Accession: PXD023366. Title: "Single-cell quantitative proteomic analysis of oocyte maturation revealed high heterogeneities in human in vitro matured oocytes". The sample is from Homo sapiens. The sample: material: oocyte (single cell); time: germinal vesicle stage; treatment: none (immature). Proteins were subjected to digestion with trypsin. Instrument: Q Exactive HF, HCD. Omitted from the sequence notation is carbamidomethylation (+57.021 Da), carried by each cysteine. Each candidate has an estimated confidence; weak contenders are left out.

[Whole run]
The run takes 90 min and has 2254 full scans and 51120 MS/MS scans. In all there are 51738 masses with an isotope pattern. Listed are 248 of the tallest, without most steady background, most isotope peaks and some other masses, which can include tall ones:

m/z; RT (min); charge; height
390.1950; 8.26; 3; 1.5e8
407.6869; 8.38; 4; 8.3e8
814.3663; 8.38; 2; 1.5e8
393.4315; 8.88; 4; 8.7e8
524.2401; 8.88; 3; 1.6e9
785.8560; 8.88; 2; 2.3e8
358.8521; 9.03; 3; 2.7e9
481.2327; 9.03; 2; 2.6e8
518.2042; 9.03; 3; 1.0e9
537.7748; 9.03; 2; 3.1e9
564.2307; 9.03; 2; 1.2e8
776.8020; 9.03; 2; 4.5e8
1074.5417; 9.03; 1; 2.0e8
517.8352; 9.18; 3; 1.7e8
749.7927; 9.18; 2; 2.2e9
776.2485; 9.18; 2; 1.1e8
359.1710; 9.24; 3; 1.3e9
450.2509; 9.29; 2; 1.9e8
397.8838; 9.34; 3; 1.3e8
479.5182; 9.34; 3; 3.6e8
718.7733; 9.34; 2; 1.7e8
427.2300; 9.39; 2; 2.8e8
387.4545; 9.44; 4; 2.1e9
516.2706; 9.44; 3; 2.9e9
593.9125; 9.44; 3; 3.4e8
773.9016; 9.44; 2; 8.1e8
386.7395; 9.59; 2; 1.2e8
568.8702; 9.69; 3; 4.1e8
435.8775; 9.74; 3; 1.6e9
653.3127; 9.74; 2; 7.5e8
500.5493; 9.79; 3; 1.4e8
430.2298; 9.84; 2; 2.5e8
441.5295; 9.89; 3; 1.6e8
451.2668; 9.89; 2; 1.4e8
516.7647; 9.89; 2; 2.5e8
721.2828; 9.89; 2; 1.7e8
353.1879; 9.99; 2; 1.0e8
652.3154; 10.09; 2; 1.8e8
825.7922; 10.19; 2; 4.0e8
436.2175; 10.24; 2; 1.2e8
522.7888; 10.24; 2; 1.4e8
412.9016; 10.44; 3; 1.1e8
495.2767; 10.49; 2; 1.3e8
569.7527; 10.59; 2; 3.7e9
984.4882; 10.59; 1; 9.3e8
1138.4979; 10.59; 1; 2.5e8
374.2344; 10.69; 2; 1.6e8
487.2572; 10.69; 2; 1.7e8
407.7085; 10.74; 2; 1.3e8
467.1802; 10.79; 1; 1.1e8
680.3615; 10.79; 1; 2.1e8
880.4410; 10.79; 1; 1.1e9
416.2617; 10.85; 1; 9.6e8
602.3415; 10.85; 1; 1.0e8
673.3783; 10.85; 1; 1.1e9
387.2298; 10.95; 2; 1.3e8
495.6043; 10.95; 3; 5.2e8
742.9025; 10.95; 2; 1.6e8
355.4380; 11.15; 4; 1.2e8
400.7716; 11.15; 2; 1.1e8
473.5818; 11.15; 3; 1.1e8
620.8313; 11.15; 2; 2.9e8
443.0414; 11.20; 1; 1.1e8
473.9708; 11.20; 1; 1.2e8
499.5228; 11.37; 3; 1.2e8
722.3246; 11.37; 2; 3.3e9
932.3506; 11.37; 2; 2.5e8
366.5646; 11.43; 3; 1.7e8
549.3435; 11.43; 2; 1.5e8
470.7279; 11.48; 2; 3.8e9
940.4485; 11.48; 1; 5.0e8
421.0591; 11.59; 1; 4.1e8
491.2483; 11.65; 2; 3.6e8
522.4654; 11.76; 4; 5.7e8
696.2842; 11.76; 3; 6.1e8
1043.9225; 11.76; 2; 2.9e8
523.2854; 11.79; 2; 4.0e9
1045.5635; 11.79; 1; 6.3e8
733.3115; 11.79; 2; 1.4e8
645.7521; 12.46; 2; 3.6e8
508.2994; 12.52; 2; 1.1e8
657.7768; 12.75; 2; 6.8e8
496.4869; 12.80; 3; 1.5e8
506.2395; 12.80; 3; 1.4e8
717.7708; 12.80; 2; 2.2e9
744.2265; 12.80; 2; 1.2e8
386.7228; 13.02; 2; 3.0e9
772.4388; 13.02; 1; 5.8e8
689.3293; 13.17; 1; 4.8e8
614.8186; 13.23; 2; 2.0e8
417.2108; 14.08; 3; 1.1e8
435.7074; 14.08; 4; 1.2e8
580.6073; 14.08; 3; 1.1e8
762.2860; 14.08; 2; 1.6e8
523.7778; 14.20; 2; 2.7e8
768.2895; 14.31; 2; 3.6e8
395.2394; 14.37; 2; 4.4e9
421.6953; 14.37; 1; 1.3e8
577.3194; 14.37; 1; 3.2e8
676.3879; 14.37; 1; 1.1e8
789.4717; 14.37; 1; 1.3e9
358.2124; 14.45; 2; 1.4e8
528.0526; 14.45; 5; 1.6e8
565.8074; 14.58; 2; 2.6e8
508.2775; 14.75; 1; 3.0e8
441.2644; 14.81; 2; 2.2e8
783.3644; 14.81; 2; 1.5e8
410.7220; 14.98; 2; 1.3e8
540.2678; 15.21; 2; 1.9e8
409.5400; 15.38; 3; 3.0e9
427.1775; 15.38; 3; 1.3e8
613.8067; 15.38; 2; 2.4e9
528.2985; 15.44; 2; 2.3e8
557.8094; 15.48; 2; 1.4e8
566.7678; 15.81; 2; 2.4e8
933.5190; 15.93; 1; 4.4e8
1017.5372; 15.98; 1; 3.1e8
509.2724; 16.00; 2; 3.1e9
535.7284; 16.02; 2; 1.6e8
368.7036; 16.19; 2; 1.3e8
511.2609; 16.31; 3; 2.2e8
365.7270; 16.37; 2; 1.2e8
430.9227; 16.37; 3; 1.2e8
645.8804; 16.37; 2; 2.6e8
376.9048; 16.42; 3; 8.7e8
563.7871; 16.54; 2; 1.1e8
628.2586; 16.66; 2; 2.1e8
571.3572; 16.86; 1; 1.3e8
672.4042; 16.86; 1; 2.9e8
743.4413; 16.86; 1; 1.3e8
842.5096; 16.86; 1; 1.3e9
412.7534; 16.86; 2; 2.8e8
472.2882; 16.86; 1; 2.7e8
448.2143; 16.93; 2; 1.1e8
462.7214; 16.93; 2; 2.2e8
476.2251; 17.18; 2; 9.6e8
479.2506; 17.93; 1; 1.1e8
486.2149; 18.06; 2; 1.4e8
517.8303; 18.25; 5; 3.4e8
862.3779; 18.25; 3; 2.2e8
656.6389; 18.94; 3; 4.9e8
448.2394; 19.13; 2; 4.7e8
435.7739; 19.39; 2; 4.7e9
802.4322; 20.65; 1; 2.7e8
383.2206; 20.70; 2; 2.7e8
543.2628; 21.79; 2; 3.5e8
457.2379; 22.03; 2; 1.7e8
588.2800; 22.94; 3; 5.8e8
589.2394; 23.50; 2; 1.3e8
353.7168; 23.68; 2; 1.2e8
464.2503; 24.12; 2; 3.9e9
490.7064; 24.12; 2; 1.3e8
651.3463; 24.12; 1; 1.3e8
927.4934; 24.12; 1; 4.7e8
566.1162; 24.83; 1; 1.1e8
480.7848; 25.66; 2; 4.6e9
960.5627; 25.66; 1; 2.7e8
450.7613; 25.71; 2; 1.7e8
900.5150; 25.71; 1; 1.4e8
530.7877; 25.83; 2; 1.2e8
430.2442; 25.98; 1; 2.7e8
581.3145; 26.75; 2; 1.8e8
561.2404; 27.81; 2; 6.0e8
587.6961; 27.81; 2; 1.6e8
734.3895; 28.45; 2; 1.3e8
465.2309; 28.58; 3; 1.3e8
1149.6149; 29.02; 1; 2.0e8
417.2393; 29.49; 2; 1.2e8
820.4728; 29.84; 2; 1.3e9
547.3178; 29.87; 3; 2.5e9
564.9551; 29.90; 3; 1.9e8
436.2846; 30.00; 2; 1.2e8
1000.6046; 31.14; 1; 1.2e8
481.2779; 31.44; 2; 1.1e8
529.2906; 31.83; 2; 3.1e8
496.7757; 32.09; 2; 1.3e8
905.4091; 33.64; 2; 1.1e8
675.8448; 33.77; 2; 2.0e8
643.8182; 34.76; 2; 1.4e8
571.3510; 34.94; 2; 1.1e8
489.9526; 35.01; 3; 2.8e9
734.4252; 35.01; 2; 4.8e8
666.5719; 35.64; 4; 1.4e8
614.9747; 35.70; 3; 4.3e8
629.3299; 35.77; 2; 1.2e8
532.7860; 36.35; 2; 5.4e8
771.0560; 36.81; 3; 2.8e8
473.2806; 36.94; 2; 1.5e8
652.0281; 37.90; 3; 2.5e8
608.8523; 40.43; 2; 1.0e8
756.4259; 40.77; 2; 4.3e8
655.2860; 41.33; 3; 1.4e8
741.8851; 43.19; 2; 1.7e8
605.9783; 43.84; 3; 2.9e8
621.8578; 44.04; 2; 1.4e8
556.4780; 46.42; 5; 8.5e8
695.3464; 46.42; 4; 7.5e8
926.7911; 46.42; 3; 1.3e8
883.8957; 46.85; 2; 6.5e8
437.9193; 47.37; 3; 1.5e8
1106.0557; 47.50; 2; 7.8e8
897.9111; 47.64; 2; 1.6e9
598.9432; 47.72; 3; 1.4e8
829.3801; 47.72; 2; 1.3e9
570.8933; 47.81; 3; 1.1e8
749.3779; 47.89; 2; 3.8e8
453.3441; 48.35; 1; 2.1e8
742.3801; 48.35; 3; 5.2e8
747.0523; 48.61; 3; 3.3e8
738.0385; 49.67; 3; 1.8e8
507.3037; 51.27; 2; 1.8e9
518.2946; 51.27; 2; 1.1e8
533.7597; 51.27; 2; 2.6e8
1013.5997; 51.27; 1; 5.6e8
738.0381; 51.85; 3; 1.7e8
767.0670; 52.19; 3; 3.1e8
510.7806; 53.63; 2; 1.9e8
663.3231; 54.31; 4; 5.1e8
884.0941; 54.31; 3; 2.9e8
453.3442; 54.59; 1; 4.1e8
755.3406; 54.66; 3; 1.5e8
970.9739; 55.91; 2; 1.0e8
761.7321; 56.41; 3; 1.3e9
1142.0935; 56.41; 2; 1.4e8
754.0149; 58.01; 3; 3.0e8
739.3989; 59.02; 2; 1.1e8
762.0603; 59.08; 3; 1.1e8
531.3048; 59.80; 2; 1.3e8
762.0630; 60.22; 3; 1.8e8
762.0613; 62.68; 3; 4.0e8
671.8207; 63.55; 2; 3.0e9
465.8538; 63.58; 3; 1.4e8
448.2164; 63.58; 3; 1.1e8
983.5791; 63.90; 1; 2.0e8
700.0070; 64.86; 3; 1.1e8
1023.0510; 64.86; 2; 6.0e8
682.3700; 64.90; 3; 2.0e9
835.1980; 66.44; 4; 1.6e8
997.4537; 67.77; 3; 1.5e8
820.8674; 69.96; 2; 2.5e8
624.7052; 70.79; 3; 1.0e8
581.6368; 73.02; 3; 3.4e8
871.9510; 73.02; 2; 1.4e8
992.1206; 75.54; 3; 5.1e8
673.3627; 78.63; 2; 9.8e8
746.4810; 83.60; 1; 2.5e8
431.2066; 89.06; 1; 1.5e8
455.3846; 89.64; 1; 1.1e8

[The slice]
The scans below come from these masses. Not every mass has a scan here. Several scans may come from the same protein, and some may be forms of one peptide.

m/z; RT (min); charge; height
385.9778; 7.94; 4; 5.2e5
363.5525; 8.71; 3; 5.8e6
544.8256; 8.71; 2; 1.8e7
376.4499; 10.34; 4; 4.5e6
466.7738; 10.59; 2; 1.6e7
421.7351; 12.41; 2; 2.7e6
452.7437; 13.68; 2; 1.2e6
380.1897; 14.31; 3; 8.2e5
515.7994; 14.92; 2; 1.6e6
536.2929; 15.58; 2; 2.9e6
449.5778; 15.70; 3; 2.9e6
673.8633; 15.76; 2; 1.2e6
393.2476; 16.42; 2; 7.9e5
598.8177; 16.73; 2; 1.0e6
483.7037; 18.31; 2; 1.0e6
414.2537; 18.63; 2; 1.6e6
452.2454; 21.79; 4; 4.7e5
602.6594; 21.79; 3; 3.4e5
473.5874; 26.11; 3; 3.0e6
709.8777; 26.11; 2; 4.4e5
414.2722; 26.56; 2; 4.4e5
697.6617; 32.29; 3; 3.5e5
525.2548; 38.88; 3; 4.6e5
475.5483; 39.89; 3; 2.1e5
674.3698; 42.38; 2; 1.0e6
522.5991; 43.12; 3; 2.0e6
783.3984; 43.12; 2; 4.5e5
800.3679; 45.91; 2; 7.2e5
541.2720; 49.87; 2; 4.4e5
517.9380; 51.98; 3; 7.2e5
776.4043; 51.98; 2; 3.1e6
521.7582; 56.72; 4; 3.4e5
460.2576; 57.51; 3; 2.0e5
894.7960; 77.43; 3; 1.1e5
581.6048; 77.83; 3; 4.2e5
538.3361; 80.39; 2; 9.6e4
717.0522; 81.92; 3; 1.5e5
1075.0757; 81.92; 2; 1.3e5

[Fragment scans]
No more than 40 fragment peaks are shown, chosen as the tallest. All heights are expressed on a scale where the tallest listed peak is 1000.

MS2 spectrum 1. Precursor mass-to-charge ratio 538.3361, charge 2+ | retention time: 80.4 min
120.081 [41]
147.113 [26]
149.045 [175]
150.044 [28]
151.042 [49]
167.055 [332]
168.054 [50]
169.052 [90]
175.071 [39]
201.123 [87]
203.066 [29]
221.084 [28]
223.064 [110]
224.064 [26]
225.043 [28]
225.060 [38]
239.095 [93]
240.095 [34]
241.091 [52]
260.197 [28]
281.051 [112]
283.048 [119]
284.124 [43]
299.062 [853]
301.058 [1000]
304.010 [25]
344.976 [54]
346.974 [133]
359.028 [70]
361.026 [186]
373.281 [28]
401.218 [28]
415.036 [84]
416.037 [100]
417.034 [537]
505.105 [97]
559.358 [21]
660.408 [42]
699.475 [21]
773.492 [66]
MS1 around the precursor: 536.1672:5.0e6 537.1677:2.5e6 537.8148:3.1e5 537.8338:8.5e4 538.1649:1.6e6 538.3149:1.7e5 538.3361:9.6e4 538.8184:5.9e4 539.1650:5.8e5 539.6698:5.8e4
Peak annotations: no assignments
Matches: not identified

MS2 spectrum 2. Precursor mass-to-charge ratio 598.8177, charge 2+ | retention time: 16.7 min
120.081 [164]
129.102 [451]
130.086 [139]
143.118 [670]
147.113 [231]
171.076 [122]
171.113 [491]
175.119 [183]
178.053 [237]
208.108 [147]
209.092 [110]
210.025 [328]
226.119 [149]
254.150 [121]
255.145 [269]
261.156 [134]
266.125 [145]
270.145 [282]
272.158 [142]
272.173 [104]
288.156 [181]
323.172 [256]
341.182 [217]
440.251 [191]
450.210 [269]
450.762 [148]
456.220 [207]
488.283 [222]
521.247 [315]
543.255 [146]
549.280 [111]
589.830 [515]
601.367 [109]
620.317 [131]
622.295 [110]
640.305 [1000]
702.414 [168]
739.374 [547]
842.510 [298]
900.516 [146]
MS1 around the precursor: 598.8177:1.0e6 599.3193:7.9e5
Peak annotations:
mz,ion
456.220,y4
543.255,y5 +S
640.305,y6 +P
739.374,y7 +V
171.113,b2 +GI
272.158,b3 +T
622.295,y6-H2O
254.150,b3-H2O
341.182,b4-H2O
440.251,b5-H2O
143.118,a2
270.145,TSV-H2O internal
288.156,TSV internal
450.210,PSHQ internal
521.247,PSHQA internal
Matches: {"GITSVVPSHQAT": "confident"}

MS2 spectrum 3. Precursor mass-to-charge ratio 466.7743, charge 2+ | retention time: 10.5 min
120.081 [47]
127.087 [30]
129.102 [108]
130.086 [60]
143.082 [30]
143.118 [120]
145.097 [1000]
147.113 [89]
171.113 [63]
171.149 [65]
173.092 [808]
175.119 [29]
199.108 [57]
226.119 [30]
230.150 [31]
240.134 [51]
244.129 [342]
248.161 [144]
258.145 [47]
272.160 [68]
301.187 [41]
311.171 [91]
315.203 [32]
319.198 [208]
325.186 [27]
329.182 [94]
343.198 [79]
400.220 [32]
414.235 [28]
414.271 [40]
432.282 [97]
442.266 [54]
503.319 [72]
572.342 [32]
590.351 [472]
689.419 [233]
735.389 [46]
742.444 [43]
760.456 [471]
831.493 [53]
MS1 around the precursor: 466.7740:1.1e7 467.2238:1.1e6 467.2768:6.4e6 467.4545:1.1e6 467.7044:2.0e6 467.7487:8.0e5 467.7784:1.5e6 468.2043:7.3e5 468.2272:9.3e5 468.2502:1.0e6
Peak annotations:
mz,ion
147.113,y1 +K
248.161,y2 +T
319.198,y3 +A
432.282,y4 +I
503.319,y5 +A
590.351,y6 +S
689.419,y7 +V
760.456,y8 +A
831.493,y9 +A
173.092,b2 +TA
244.129,b3 +A
343.198,b4 +V
129.102,y1-H2O
130.086,y1-NH3
230.150,y2-H2O
301.187,y3-H2O
414.271,y4-H2O
572.342,y6-H2O
742.444,y8-H2O
226.119,b3-H2O
325.186,b4-H2O
145.097,a2
315.203,a4
143.082,AA internal
143.118,AV-CO internal
171.113,AV internal
240.134,AVS-H2O internal
258.145,AVS internal
272.160,SAI internal
329.182,AAVS internal
Matches: {"TAAVSAIATK": "confident"}

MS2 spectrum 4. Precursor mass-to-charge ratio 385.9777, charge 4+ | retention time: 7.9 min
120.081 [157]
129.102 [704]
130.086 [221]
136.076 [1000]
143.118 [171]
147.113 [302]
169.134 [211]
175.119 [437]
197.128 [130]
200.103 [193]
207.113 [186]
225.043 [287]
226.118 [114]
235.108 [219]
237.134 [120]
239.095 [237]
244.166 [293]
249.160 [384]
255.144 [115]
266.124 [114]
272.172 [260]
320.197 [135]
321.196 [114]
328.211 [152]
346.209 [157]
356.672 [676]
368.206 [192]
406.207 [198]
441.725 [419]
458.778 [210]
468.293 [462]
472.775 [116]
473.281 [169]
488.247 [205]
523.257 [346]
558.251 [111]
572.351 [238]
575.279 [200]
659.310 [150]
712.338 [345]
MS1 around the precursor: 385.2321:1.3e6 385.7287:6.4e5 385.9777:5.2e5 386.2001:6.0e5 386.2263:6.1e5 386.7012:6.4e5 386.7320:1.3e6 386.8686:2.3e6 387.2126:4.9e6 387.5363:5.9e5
Peak annotations:
mz,ion
175.119,y1 +R
272.172,y2 +P
468.293,y4 +PV
472.775,b9++
255.144,y2-NH3
Matches: {"GKRPSPLAHQPVPR selected as M+1": "probable"}

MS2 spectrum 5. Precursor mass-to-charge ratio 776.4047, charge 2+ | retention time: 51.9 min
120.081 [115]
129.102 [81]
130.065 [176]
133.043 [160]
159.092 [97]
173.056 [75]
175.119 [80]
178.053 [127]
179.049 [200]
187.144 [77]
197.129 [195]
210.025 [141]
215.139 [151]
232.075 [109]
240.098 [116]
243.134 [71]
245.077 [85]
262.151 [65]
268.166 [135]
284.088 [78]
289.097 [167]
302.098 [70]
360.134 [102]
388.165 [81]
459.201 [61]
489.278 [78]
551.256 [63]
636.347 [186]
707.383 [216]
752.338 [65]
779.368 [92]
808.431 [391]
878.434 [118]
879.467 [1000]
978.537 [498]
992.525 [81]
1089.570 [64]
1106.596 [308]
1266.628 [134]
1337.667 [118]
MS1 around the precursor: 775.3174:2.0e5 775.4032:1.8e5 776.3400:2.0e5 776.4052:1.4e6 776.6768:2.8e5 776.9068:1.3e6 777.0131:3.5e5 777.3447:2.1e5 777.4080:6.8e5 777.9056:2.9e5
Peak annotations:
mz,ion
175.119,y1 +R
262.151,y2 +S
489.278,y4 +NL
636.347,y5 +F
707.383,y6 +A
808.431,y7 +T
879.467,y8 +A
978.537,y9 +V
1106.596,y10 +Q
1266.628,y11 +C
1337.667,y12 +A
215.139,b2 +LT
1089.570,y10-NH3
197.129,b2-H2O
268.166,b3-H2O
187.144,a2
232.075,AC internal
289.097,CQ internal
360.134,ACQ internal
388.165,CQV internal
459.201,ACQV internal
120.081,immonium F
133.043,immonium C(cam)
Matches: {"LTACQVATAFNLSR": "confident"}

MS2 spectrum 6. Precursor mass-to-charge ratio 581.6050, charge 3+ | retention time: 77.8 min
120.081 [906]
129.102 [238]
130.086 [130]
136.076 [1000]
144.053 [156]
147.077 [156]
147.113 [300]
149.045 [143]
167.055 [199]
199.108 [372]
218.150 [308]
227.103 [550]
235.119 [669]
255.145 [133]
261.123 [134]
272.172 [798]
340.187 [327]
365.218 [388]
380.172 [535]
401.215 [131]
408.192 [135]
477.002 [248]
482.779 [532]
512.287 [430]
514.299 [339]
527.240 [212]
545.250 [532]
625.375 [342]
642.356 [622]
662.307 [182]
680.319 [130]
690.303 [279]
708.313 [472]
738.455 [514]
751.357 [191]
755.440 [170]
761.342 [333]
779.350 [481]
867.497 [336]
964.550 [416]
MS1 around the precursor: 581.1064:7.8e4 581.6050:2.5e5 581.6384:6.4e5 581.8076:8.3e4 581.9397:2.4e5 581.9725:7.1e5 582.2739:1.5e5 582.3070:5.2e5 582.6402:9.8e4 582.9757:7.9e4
Peak annotations:
mz,ion
272.172,y2 +PR
401.215,y3 +E
514.299,y4 +I
642.356,y5 +Q
755.440,y6 +L
255.145,y2-NH3
964.550,y8-H2O
482.779,y8-H2O++
147.077,a2
340.187,IEP internal
120.081,immonium F
Matches: {"SSFADISNLLQIEPR and an iron(III) ion in place of three protons (+52.911 Da), position not fixed by the fragments": "possible"}

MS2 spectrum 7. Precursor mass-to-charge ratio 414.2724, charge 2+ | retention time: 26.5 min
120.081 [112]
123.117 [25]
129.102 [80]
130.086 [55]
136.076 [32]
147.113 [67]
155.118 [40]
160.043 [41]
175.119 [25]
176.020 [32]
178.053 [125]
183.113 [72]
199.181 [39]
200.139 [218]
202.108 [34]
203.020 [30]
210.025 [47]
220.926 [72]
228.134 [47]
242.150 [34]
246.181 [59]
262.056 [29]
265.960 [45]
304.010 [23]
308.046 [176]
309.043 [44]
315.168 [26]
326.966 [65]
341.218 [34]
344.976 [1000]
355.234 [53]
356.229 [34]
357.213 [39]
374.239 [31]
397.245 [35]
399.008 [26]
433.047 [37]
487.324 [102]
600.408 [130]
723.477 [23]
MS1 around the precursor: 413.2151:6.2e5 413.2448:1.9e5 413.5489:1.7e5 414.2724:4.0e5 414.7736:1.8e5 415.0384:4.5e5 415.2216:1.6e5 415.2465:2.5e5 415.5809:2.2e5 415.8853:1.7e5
Peak annotations:
mz,ion
147.113,y1 +K
246.181,y2 +V
374.239,y4 +AG
487.324,y5 +L
600.408,y6 +I
228.134,b2 +NL
341.218,b3 +I
129.102,y1-H2O
130.086,y1-NH3
356.229,y4-H2O
357.213,y4-NH3
200.139,a2
242.150,LAG internal
355.234,ILAG internal
Matches: {"NLILAGVK": "confident"}

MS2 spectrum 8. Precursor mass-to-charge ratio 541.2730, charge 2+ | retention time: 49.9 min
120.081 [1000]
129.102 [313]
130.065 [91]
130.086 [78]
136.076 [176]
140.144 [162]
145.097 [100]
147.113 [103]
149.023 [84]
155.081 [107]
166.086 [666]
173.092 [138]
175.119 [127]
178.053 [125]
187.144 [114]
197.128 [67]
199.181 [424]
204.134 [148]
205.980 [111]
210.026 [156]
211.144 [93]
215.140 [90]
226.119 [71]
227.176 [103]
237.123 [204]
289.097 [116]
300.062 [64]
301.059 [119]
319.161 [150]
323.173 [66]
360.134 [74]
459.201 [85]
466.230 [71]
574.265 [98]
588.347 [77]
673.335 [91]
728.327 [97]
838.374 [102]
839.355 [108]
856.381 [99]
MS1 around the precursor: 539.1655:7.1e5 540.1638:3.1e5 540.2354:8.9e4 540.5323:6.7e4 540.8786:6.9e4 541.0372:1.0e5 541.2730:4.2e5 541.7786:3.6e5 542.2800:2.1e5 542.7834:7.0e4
Compared with scan 5, this peptide measures about 470.26 Da lighter. Shared peaks include scan 5's b2. Shifted by that mass: scan 5's y5 to 166.086 (y1 here), y6 to 237.123 (y2 here).
Peak annotations:
mz,ion
166.086,y1 +F
237.123,y2 +A
215.140,b2 +LT
574.265,b5 +ACQ
673.335,b6 +V
197.128,b2-H2O
187.144,a2
360.134,ACQ internal
459.201,ACQV internal
120.081,immonium F
Matches: {"LTACQVATAF": "confident"}

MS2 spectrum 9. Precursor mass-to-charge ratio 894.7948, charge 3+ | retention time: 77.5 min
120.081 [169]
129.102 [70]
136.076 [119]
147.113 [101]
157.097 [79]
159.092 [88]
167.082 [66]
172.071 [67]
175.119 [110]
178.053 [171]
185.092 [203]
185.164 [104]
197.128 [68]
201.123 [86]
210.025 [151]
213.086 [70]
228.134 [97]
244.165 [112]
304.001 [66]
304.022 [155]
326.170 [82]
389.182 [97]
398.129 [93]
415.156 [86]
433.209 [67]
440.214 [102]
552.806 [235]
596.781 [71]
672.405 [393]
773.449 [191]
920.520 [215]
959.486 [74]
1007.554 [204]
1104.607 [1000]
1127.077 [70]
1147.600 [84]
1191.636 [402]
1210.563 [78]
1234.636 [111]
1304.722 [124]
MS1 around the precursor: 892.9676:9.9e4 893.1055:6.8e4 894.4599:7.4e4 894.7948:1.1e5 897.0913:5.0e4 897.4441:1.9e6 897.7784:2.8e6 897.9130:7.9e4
Peak annotations:
mz,ion
175.119,y1 +R
672.405,y6
773.449,y7 +T
920.520,y8 +F
1007.554,y9 +S
1104.607,y10 +P
552.806,y10++
1191.636,y11 +S
1304.722,y12 +L
172.071,b2 +GN
415.156,b5-H2O
1210.563,b14-H2O
157.097,SP-CO internal
167.082,SP-H2O internal
185.092,SP internal
201.123,SI internal
433.209,PSFT internal
120.081,immonium F
Matches: {"GNSSSPAPAASITSM(+15.99)LSPSFTPTSVIR selected as M+3": "probable"}

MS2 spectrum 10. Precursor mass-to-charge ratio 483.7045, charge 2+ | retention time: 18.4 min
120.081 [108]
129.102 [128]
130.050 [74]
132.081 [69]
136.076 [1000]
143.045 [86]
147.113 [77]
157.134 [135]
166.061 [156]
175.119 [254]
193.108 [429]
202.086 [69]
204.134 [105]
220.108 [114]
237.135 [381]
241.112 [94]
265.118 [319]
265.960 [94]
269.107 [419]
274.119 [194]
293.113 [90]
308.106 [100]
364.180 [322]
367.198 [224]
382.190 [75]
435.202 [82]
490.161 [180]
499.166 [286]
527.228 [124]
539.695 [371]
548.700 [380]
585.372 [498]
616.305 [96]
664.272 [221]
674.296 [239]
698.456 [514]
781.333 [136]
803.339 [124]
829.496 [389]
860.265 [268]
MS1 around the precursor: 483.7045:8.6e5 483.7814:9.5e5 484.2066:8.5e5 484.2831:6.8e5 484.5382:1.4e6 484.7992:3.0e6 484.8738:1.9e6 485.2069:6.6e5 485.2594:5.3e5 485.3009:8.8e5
Peak annotations:
mz,ion
147.113,y1 +K
204.134,y2 +G
367.198,y3 +Y
527.228,y4 +C
674.296,y5 +F
803.339,y6 +E
293.113,b2 +YE
129.102,y1-H2O
265.118,a2
120.081,immonium F
136.076,immonium Y
Matches: {"YEFCYGK": "confident"}
Further peaks fit a co-eluting peptide: HMLPTVLR [z=2] - y1 175.119, b2 269.107, b3 382.190, y5 585.372, y6 698.456, y7 829.496

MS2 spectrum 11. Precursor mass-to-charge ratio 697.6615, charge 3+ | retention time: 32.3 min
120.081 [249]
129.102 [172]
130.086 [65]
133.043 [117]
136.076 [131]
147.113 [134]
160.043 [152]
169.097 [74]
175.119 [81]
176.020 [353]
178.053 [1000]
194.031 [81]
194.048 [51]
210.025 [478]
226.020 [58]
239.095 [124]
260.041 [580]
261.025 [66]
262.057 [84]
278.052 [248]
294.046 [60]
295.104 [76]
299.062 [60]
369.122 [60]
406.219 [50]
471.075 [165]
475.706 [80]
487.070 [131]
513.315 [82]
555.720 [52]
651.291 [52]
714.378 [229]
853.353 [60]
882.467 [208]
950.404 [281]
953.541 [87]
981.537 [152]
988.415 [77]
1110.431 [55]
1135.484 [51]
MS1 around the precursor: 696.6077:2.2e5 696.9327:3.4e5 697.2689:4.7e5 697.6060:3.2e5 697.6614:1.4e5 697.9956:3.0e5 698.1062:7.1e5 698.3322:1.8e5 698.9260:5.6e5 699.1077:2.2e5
Peak annotations:
mz,ion
147.113,y1 +K
651.291,y5
853.353,y7 +SD
950.404,y8 +P
475.706,y8++
1110.431,y9 +C
555.720,y9++
714.378,b6
406.219,b7++ +P
882.467,b8 +A
981.537,b9 +V
129.102,y1-H2O
130.086,y1-NH3
953.541,a9
133.043,immonium C(cam)
Matches: {"REVESLPAVCPSDGCTWK": "probable"}

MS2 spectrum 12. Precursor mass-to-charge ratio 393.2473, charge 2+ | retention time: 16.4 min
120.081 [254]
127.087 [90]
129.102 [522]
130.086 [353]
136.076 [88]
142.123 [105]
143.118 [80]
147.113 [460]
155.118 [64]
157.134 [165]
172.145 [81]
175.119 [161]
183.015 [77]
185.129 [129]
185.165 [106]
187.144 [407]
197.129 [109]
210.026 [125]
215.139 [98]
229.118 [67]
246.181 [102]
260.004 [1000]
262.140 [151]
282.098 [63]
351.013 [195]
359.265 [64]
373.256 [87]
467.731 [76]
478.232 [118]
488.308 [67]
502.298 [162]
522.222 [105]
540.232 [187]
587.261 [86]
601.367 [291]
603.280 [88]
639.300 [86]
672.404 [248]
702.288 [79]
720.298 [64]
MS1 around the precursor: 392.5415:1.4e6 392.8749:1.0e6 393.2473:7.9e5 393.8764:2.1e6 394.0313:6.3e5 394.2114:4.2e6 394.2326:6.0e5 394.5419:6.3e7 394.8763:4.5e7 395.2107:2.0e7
Peak annotations:
mz,ion
175.119,y1 +R
373.256,y3 +VV
502.298,y4 +E
601.367,y5 +V
672.404,y6 +A
185.129,b2 +IA
157.134,a2
Matches: {"IAVEVVR": "confident"}

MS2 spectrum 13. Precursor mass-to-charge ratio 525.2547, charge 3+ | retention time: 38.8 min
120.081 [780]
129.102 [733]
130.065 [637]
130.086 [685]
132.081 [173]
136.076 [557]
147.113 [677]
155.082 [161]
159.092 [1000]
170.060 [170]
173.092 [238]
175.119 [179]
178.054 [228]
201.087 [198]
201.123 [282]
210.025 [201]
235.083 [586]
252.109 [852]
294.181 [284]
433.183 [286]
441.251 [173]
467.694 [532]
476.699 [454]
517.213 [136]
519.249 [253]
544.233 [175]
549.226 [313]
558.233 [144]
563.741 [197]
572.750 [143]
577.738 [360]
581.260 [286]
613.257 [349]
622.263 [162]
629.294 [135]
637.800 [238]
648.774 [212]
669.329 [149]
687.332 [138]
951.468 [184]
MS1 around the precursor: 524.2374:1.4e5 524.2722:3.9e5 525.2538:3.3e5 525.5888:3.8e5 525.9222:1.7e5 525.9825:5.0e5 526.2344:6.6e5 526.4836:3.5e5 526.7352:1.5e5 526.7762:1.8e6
Peak annotations:
mz,ion
147.113,y1 +K
581.260,y10++
637.800,y11++ +L
687.332,y12++ +V
201.087,b2 +EA
129.102,y1-H2O
130.086,y1-NH3
572.750,y10-NH3++
629.294,y11-NH3++
173.092,a2
519.249,p-H2O+++
136.076,immonium Y
Matches: {"EAVLYVDSQEAALK, carrying a calcium ion in place of two protons (+37.947 Da) at an undetermined site": "unlikely"}

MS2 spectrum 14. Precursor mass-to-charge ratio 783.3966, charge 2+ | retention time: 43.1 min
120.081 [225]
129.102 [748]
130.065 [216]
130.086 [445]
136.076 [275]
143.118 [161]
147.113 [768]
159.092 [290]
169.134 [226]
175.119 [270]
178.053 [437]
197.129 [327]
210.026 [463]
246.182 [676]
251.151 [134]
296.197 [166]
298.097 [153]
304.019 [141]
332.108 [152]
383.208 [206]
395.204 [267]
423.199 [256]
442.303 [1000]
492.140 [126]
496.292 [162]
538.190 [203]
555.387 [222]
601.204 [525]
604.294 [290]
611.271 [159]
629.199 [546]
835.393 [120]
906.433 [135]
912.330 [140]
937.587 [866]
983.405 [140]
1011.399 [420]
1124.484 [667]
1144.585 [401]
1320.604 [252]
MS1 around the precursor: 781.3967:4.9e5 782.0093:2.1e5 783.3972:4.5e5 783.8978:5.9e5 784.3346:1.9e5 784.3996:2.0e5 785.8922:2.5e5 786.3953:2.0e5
Peak annotations:
mz,ion
147.113,y1 +K
246.182,y2 +V
442.303,y4 +PV
555.387,y5 +L
937.587,y8 +PWV
332.108,b3 +TDD
492.140,b4 +C
629.199,b5 +H
912.330,b7 +PW
1011.399,b8 +V
1124.484,b9 +L
611.271,b10++ +P
1320.604,b11 +V
129.102,y1-H2O
130.086,y1-NH3
601.204,a5
983.405,a8
169.134,PV-CO internal
197.129,PV internal
296.197,PVV internal
298.097,CH internal
383.208,PWV internal
496.292,PWVL internal
159.092,immonium W
Matches: {"TDDCHPWVLPVVK": "confident"}

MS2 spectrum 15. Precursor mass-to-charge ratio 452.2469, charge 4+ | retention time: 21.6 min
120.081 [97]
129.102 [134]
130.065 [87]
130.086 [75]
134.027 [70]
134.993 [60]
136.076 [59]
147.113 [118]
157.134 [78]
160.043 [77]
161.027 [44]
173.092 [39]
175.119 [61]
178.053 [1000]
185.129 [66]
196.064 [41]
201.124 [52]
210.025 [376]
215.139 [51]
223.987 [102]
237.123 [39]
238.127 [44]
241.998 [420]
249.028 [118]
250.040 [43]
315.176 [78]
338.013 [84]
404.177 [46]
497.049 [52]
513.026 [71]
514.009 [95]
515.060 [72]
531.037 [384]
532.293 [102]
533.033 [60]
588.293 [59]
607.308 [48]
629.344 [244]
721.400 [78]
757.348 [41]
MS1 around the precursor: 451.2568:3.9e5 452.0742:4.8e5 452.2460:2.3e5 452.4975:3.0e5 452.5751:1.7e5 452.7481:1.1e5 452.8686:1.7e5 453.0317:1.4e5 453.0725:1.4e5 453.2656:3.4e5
Peak annotations:
mz,ion
147.113,y1 +K
532.293,y4 +PCK
629.344,y5 +P
315.176,y5++
185.129,b2 +IA
129.102,y1-H2O
130.086,y1-NH3
157.134,a2
Matches: {"IATGHNIIDELPPCKK": "probable"}

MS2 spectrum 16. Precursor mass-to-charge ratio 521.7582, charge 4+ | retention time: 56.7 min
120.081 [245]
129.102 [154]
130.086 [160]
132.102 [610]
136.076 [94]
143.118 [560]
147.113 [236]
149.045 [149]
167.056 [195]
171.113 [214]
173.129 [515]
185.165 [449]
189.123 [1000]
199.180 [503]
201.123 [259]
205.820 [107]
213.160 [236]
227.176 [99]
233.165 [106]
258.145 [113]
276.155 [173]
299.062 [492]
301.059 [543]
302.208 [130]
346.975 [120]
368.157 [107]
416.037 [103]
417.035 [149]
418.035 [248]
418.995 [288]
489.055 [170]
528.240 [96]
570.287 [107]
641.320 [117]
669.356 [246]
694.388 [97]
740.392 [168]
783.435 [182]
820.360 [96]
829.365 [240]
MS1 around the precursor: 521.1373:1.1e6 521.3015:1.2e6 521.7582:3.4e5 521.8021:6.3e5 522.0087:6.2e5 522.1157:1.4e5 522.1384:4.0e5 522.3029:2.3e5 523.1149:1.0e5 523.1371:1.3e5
Peak annotations:
mz,ion
147.113,y1 +K
829.365,y15++
227.176,b2 +LI
129.102,y1-H2O
130.086,y1-NH3
820.360,y15-H2O++
199.180,a2
Matches: {"LISLTDENALSGNEELTVK with a calcium ion in place of two protons (+37.947 Da) (unlocalised)": "possible"}

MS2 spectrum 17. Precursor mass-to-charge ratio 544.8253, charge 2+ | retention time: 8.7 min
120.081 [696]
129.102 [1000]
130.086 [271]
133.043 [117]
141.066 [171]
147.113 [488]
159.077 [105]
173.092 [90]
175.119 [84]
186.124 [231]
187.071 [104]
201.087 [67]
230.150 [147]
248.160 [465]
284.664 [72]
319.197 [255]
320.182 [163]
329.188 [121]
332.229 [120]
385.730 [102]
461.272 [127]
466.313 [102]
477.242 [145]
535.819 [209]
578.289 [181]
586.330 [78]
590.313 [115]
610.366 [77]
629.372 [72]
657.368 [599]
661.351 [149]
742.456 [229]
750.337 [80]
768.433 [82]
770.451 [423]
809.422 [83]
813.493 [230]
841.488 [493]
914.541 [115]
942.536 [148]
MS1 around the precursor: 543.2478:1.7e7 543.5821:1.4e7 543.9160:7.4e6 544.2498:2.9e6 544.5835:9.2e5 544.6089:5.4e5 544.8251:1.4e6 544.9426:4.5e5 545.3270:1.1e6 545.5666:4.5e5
Against scan 3, this peptide measures about 156.10 Da heavier. The peaks in common include scan 3's y1, y2 and y3.
Peak annotations:
mz,ion
147.113,y1 +K
248.160,y2 +T
319.197,y3 +A
586.330,b6
657.368,b7 +A
770.451,b8 +I
385.730,b8++
841.488,b9 +A
942.536,b10 +T
129.102,y1-H2O
130.086,y1-NH3
230.150,y2-H2O
284.664,b6-H2O++
320.182,b7-H2O++
629.372,a7
742.456,a8
813.493,a9
914.541,a10
535.819,p-H2O++
141.066,SA-H2O internal
159.077,SA internal
173.092,TA internal
Matches: {"RTAAVSAIATK": "confident"}
Further peaks fit a co-eluting peptide: ADDKETCFAEEGKK [z=3] - b2 187.071, y3 332.229, y4 461.272, y5 590.313, y6 661.351

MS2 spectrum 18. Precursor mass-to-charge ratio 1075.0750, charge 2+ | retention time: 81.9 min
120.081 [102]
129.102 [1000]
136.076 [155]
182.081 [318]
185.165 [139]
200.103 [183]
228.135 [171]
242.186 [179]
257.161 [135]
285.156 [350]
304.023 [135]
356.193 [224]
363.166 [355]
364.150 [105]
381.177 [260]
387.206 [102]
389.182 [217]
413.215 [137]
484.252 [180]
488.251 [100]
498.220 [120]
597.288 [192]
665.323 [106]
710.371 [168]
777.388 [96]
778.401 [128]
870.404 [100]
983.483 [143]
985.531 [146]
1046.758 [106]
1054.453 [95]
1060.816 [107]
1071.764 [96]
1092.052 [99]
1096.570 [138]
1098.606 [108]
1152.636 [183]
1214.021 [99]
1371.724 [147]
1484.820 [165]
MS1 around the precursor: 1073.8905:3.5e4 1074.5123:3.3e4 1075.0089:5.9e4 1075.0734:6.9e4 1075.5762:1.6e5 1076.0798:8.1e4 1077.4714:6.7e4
Peak annotations:
mz,ion
182.081,y1 +Y
381.177,y3 +QA
665.323,y7
778.401,y8 +L
985.531,b9
1098.606,b10 +L
1371.724,b12 +CI
1484.820,b13 +L
363.166,y3-H2O
364.150,y3-NH3
228.135,AGV internal
285.156,GVQ internal
356.193,AGVQ internal
387.206,LCI internal
498.220,PPSSE internal
597.288,PPSSEV internal
120.081,immonium F
136.076,immonium Y
Matches: {"FLKPPSSEVLCILGAGVQAY": "probable"}

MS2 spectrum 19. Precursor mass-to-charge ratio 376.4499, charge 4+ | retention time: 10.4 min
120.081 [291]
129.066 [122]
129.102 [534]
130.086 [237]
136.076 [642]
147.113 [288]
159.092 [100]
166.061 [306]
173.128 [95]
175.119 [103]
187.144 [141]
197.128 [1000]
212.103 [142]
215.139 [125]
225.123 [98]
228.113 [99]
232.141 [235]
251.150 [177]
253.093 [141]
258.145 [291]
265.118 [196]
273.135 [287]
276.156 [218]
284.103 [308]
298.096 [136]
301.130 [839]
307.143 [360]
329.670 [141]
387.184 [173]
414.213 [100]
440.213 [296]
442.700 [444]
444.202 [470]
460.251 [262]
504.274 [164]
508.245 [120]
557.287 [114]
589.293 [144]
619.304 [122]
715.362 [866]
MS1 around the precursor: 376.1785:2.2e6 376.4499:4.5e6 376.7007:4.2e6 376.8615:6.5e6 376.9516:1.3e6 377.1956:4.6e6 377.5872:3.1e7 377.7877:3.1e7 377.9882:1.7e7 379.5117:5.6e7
Peak annotations:
mz,ion
147.113,y1 +K
129.102,y1-H2O
130.086,y1-NH3
159.092,immonium W
Matches: {"ILHDWPDDKVHK": "possible"}

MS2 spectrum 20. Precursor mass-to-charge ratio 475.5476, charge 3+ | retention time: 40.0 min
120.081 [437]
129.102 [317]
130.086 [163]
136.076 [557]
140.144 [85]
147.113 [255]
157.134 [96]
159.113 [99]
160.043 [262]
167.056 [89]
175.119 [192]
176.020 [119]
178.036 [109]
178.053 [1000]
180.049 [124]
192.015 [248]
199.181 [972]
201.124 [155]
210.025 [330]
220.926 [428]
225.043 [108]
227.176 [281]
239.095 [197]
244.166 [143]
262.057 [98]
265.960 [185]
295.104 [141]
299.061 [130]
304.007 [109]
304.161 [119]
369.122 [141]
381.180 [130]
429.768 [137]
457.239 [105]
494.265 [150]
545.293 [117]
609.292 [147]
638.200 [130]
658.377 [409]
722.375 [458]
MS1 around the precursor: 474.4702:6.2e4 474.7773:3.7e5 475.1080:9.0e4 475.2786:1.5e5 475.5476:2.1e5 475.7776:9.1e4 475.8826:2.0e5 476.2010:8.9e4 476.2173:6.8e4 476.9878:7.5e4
Peak annotations:
mz,ion
147.113,y1 +K
658.377,y6
638.200,b5
129.102,y1-H2O
130.086,y1-NH3
201.124,y2-NH3
457.239,y4-NH3
Matches: {"LNDLEEALQQAK + an iron(III) ion in place of three protons (+52.911 Da) (site open)": "possible"}

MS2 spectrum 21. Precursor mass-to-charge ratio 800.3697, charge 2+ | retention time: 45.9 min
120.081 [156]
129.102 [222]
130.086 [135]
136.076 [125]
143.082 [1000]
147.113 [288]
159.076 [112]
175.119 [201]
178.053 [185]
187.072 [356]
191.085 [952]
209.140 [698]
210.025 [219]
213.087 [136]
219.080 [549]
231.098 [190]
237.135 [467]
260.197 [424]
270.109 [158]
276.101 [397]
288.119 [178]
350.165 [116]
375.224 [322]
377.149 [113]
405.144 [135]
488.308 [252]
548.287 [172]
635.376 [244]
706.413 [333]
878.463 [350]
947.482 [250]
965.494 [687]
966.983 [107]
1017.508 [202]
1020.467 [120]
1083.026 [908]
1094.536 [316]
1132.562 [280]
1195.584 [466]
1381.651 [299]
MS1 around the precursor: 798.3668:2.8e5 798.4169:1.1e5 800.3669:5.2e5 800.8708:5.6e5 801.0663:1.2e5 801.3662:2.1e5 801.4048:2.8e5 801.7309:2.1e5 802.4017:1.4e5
Peak annotations:
mz,ion
147.113,y1 +K
260.197,y2 +L
375.224,y3 +D
488.308,y4 +L
635.376,y5 +F
706.413,y6 +A
878.463,y8 +GD
965.494,y9 +S
1094.536,y10 +E
1195.584,y11 +T
1381.651,y13 +GE
219.080,b2 +SM
276.101,b3 +G
405.144,b4 +E
129.102,y1-H2O
130.086,y1-NH3
947.482,y9-H2O
191.085,a2
377.149,a4
159.076,GE-CO internal
187.072,GE internal
213.087,ET-H2O internal
231.098,ET internal
270.109,GET-H2O internal
288.119,GET internal
120.081,immonium F
Matches: {"SMGETESGDAFLDLK": "confident"}

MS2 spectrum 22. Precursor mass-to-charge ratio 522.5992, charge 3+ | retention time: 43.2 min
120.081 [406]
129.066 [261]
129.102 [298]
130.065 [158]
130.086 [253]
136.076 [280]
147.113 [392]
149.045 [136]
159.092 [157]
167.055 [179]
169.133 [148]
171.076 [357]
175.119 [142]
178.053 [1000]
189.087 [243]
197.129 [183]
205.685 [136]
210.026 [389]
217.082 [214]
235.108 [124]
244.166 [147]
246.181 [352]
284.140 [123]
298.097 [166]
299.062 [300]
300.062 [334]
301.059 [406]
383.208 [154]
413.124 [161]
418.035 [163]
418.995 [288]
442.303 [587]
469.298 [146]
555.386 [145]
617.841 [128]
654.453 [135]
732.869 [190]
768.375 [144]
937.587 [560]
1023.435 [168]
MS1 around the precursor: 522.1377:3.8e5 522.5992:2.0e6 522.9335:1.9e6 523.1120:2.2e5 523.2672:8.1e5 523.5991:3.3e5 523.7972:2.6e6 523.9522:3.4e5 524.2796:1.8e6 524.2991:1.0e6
Same neutral mass as scan 14, in a different charge state and at about the same time. Recurring here: scan 14's y1, y2, y4, y5 and y8.
Peak annotations:
mz,ion
147.113,y1 +K
246.181,y2 +V
442.303,y4 +PV
555.386,y5 +L
654.453,y6 +V
937.587,y8 +PW
469.298,y8++
617.841,y10++ +CH
732.869,y12++ +DD
217.082,b2 +TD
129.102,y1-H2O
130.086,y1-NH3
189.087,a2
383.208,PWV internal
413.124,DCH internal
159.092,immonium W
Matches: {"TDDCHPWVLPVVK": "confident"}

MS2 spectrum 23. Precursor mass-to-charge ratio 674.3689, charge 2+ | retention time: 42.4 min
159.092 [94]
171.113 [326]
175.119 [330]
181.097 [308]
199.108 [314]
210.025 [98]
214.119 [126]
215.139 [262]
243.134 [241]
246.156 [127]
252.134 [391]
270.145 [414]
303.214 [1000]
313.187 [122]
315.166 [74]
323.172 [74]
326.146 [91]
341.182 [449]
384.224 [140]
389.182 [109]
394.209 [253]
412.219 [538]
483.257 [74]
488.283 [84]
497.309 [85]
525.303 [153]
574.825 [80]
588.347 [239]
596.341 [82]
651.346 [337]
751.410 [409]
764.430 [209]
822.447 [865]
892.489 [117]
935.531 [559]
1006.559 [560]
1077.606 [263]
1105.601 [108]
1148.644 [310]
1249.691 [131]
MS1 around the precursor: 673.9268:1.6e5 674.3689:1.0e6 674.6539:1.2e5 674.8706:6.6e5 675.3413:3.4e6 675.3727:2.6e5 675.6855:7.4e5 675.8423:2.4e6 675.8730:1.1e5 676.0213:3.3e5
Peak annotations:
mz,ion
175.119,y1 +R
246.156,y2 +A
488.283,y4 +LE
651.346,y5 +Y
764.430,y6 +I
892.489,y7 +Q
1105.601,y9 +VN
243.134,b2 +EL
215.139,a2
Matches: {"ELVNQIYLEAR": "confident"}

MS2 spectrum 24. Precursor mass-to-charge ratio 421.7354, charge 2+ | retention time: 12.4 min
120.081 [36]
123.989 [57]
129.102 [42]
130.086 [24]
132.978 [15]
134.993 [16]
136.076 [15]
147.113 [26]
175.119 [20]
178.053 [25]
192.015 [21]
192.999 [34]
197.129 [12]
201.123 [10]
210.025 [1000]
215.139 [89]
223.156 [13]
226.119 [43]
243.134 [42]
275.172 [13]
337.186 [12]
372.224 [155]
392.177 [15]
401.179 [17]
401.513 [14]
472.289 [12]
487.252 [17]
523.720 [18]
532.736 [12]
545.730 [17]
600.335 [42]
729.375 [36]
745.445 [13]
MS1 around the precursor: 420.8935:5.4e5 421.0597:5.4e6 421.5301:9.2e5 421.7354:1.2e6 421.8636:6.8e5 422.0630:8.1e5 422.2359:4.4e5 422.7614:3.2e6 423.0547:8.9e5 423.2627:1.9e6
Peak annotations:
mz,ion
147.113,y1 +K
275.172,y2 +Q
372.224,y3 +P
487.252,y4 +D
600.335,y5 +I
729.375,y6 +E
243.134,b2 +LE
129.102,y1-H2O
130.086,y1-NH3
215.139,a2
Matches: {"LEIDPQK": "confident"}

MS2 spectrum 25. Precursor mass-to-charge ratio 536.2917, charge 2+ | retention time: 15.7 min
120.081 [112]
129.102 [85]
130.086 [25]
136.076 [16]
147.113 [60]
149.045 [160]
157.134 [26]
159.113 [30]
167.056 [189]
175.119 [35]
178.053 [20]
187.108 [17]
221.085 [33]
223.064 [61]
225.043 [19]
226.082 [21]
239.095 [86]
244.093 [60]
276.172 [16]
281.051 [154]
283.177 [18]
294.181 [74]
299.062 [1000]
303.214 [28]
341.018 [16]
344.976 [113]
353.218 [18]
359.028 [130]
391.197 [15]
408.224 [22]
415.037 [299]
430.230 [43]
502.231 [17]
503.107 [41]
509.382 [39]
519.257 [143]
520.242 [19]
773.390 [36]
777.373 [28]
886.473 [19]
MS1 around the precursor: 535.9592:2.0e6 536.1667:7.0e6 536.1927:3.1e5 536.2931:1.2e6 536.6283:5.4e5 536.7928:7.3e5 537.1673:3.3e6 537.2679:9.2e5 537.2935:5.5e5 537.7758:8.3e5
Peak annotations:
mz,ion
430.230,y4
157.134,a2
Matches: {"ALQLSEPGKE": "possible", "QDALTLPEGK": "unlikely"}
The fragments do not clearly separate these candidates.

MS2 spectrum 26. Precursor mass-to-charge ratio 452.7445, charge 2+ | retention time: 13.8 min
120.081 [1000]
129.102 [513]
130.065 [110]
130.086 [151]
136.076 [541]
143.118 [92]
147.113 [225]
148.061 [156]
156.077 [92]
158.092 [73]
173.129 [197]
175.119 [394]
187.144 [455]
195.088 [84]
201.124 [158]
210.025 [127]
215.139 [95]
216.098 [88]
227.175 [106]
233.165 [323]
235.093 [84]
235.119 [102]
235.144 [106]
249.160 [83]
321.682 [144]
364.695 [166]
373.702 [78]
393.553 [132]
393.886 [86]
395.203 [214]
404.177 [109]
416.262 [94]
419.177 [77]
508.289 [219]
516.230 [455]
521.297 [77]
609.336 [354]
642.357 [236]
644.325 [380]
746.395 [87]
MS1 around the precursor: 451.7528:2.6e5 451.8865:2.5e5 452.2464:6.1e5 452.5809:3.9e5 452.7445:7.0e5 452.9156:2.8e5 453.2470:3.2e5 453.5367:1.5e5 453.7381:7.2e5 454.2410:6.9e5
Peak annotations:
mz,ion
148.061,y1 +E
235.093,y2 +S
419.177,y4 +PS
516.230,y5 +P
644.325,y6 +K
235.144,b4-NH3++
233.165,a2
120.081,immonium F
Matches: {"FLKPPSSE": "confident"}

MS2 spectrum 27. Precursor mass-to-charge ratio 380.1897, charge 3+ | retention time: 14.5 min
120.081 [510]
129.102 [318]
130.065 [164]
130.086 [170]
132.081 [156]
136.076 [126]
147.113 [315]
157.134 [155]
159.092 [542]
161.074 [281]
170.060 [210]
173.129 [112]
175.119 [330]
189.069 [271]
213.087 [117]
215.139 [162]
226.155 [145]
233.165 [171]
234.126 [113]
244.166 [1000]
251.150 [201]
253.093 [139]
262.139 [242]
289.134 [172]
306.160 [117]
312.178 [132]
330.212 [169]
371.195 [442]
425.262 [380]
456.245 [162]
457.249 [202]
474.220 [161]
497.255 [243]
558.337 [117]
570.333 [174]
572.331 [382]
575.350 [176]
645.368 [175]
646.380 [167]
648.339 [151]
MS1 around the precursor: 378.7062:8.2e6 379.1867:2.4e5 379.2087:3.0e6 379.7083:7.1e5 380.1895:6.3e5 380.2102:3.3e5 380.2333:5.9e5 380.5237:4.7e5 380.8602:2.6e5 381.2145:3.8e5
Peak annotations:
mz,ion
147.113,y1 +K
262.139,y2 +D
474.220,y4 +PD
129.102,y1-H2O
130.086,y1-NH3
159.092,immonium W
Matches: {"ILHDWPDDK": "probable"}

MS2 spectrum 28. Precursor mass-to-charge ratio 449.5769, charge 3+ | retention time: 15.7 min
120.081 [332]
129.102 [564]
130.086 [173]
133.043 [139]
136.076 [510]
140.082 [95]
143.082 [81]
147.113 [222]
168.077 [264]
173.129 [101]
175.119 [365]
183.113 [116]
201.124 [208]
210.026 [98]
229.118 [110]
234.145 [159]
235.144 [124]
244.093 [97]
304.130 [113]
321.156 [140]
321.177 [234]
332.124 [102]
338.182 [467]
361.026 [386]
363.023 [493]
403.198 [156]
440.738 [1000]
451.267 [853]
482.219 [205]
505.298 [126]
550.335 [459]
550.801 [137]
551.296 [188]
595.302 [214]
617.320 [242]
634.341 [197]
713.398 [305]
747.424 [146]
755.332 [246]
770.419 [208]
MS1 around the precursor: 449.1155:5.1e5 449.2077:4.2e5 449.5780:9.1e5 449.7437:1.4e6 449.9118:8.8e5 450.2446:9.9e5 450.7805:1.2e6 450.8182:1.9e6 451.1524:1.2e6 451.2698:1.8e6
Peak annotations:
mz,ion
147.113,y1 +K
234.145,y2 +S
321.177,y3 +S
505.298,y5 +AL
634.341,y6 +E
747.424,y7 +I
617.320,y11++
229.118,b2 +LD
129.102,y1-H2O
130.086,y1-NH3
550.801,y10-H2O++
551.296,y10-NH3++
201.124,a2
Matches: {"LDQDKIEALSSK": "confident"}

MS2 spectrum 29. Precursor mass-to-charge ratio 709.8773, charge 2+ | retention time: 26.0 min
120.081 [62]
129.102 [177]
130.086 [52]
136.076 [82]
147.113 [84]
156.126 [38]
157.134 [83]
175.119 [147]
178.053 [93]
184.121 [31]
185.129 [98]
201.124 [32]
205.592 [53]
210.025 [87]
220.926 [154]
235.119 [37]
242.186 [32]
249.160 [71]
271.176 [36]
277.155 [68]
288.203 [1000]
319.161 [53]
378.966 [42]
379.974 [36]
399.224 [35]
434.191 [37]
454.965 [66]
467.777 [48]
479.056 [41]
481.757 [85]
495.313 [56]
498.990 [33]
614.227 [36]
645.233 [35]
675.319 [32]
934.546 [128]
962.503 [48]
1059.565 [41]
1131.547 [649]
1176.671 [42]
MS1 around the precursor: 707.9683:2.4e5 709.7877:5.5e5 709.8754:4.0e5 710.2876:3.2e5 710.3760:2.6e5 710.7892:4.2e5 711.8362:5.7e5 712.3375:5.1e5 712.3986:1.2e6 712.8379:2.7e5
Peak annotations:
mz,ion
175.119,y1 +R
288.203,y2 +L
277.155,b2 +LY
1131.547,b9
271.176,y2-NH3
962.503,y8-NH3
481.757,y8-NH3++
249.160,a2
136.076,immonium Y
Matches: {"LYYPPRPEDLR": "probable"}

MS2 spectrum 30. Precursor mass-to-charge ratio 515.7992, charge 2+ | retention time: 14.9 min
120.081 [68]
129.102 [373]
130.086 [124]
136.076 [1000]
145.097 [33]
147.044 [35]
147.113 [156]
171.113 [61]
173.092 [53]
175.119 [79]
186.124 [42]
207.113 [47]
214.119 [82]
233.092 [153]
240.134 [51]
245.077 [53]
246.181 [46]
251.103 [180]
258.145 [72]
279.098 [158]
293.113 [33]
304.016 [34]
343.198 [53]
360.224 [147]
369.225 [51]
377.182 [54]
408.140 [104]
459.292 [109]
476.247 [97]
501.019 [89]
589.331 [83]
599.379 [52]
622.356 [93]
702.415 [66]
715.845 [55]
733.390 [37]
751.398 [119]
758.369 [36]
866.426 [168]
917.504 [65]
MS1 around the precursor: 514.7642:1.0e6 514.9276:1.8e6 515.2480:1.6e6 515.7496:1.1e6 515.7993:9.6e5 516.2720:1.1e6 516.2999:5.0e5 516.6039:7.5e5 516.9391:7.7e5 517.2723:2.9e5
Peak annotations:
mz,ion
147.113,y1 +K
476.247,y4 +SNQ
589.331,y5 +L
702.415,y6 +L
917.504,y9 +GSA
171.113,b2 +LG
258.145,b3 +S
129.102,y1-H2O
130.086,y1-NH3
343.198,y6-NH3++
240.134,b3-H2O
Matches: {"LGSALLSNQK": "confident"}

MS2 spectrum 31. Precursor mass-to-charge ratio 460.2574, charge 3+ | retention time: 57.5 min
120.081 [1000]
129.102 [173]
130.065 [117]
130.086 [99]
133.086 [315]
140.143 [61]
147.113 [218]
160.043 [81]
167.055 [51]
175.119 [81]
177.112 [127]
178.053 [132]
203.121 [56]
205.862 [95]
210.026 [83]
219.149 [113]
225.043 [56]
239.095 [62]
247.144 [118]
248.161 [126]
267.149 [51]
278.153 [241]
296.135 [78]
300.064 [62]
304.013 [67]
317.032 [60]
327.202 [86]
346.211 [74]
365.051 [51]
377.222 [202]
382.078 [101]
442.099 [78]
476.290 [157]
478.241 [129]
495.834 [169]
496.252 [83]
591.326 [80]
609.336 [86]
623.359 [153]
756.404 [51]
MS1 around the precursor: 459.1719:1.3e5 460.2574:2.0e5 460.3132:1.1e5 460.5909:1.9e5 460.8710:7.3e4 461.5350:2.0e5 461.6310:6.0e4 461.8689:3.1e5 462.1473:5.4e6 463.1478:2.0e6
Peak annotations:
mz,ion
147.113,y1 +K
278.153,y2 +M
377.222,y3 +V
476.290,y4 +V
623.359,y5 +F
296.135,b3 +GTH
496.252,b5 +LS
609.336,b6 +L
756.404,b7 +F
129.102,y1-H2O
130.086,y1-NH3
478.241,b5-H2O
591.326,b6-H2O
219.149,FV-CO internal
247.144,FV internal
346.211,FVV internal
120.081,immonium F
Matches: {"GTHLSLFFVVMK": "confident"}

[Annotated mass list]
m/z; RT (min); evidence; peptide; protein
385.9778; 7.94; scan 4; GKRPSPLAHQPVPR selected as M+1; KIF13B
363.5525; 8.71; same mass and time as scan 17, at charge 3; RTAAVSAIATK; CRYM
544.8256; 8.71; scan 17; RTAAVSAIATK; CRYM
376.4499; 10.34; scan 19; ILHDWPDDKVHK (uncertain); ASMTL, if the peptide is right
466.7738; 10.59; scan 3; TAAVSAIATK; CRYM
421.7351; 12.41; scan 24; LEIDPQK; ACAT1
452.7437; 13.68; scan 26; FLKPPSSE; CRYM
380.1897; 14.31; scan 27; ILHDWPDDK; ASMTL
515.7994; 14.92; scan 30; LGSALLSNQK; NLRP7
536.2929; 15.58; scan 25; ALQLSEPGKE (only a guess); TMEM126A, if the peptide is right
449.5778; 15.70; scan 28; LDQDKIEALSSK; TRAF2
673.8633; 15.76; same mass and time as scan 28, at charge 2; LDQDKIEALSSK; TRAF2
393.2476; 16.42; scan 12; IAVEVVR; NUBPL
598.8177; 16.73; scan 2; GITSVVPSHQAT; CRYM
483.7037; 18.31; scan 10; YEFCYGK; ERLEC1
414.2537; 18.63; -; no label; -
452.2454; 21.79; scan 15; IATGHNIIDELPPCKK; SYPL1
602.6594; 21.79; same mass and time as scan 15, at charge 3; IATGHNIIDELPPCKK; SYPL1
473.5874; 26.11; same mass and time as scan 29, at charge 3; LYYPPRPEDLR; ASMTL
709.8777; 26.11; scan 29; LYYPPRPEDLR; ASMTL
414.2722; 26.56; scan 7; NLILAGVK; SAE1
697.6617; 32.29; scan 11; REVESLPAVCPSDGCTWK; TRAF2
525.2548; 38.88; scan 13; EAVLYVDSQEAALK with a calcium ion in place of two protons (+37.947 Da) (unlocalised) (only a guess); CRYM, if the peptide is right
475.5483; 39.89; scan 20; LNDLEEALQQAK plus an iron(III) ion in place of three protons (+52.911 Da), site not determined (only a guess); KRT2 (or a close relative), a contaminant, if the peptide is right
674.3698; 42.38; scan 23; ELVNQIYLEAR; DDX4
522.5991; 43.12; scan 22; TDDCHPWVLPVVK; GOT1
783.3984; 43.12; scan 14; TDDCHPWVLPVVK; GOT1
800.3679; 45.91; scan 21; SMGETESGDAFLDLK; EIF4ENIF1
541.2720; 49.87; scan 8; LTACQVATAF; ASMTL
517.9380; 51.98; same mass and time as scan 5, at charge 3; LTACQVATAFNLSR; ASMTL
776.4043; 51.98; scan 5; LTACQVATAFNLSR; ASMTL
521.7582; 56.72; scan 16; LISLTDENALSGNEELTVK + a calcium ion in place of two protons (+37.947 Da) (site open) (only a guess); HSP90B1, if the peptide is right
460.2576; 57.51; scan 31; GTHLSLFFVVMK; TRAF2
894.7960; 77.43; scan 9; GNSSSPAPAASITSM(+15.99)LSPSFTPTSVIR selected as M+3; EIF4ENIF1
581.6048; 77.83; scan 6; SSFADISNLLQIEPR and an iron(III) ion in place of three protons (+52.911 Da), position not fixed by the fragments (only a guess); TOMM34, if the peptide is right
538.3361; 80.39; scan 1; no label; -
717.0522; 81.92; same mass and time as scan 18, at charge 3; FLKPPSSEVLCILGAGVQAY; CRYM
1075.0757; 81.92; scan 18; FLKPPSSEVLCILGAGVQAY; CRYM

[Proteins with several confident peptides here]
- Scans 2, 3, 17, 18 and 26: 5 peptides of Ketimine reductase mu-crystallin (CRYM, Q14894). These scans cover residues 84-95 and 119-149 of its 314 residues. Scan 13 may belong here too.
- Scans 5, 8, 27 and 29: 4 peptides of Probable bifunctional dTTP/UTP pyrophosphatase/methyltransferase protein (ASMTL, O95671). These scans cover residues 211-221, 438-451 and 526-534 of its 621 residues. Scan 19 may belong here too.
- Scans 9 and 21: 2 peptides of Eukaryotic translation initiation factor 4E transporter (EIF4ENIF1, Q9NRA8). These scans cover residues 5-19 and 677-703 of its 985 residues.
- Scans 11, 28 and 31: 3 peptides of TNF receptor-associated factor 2 (TRAF2, Q12933). These scans cover residues 98-115, 309-320 and 404-415 of its 501 residues.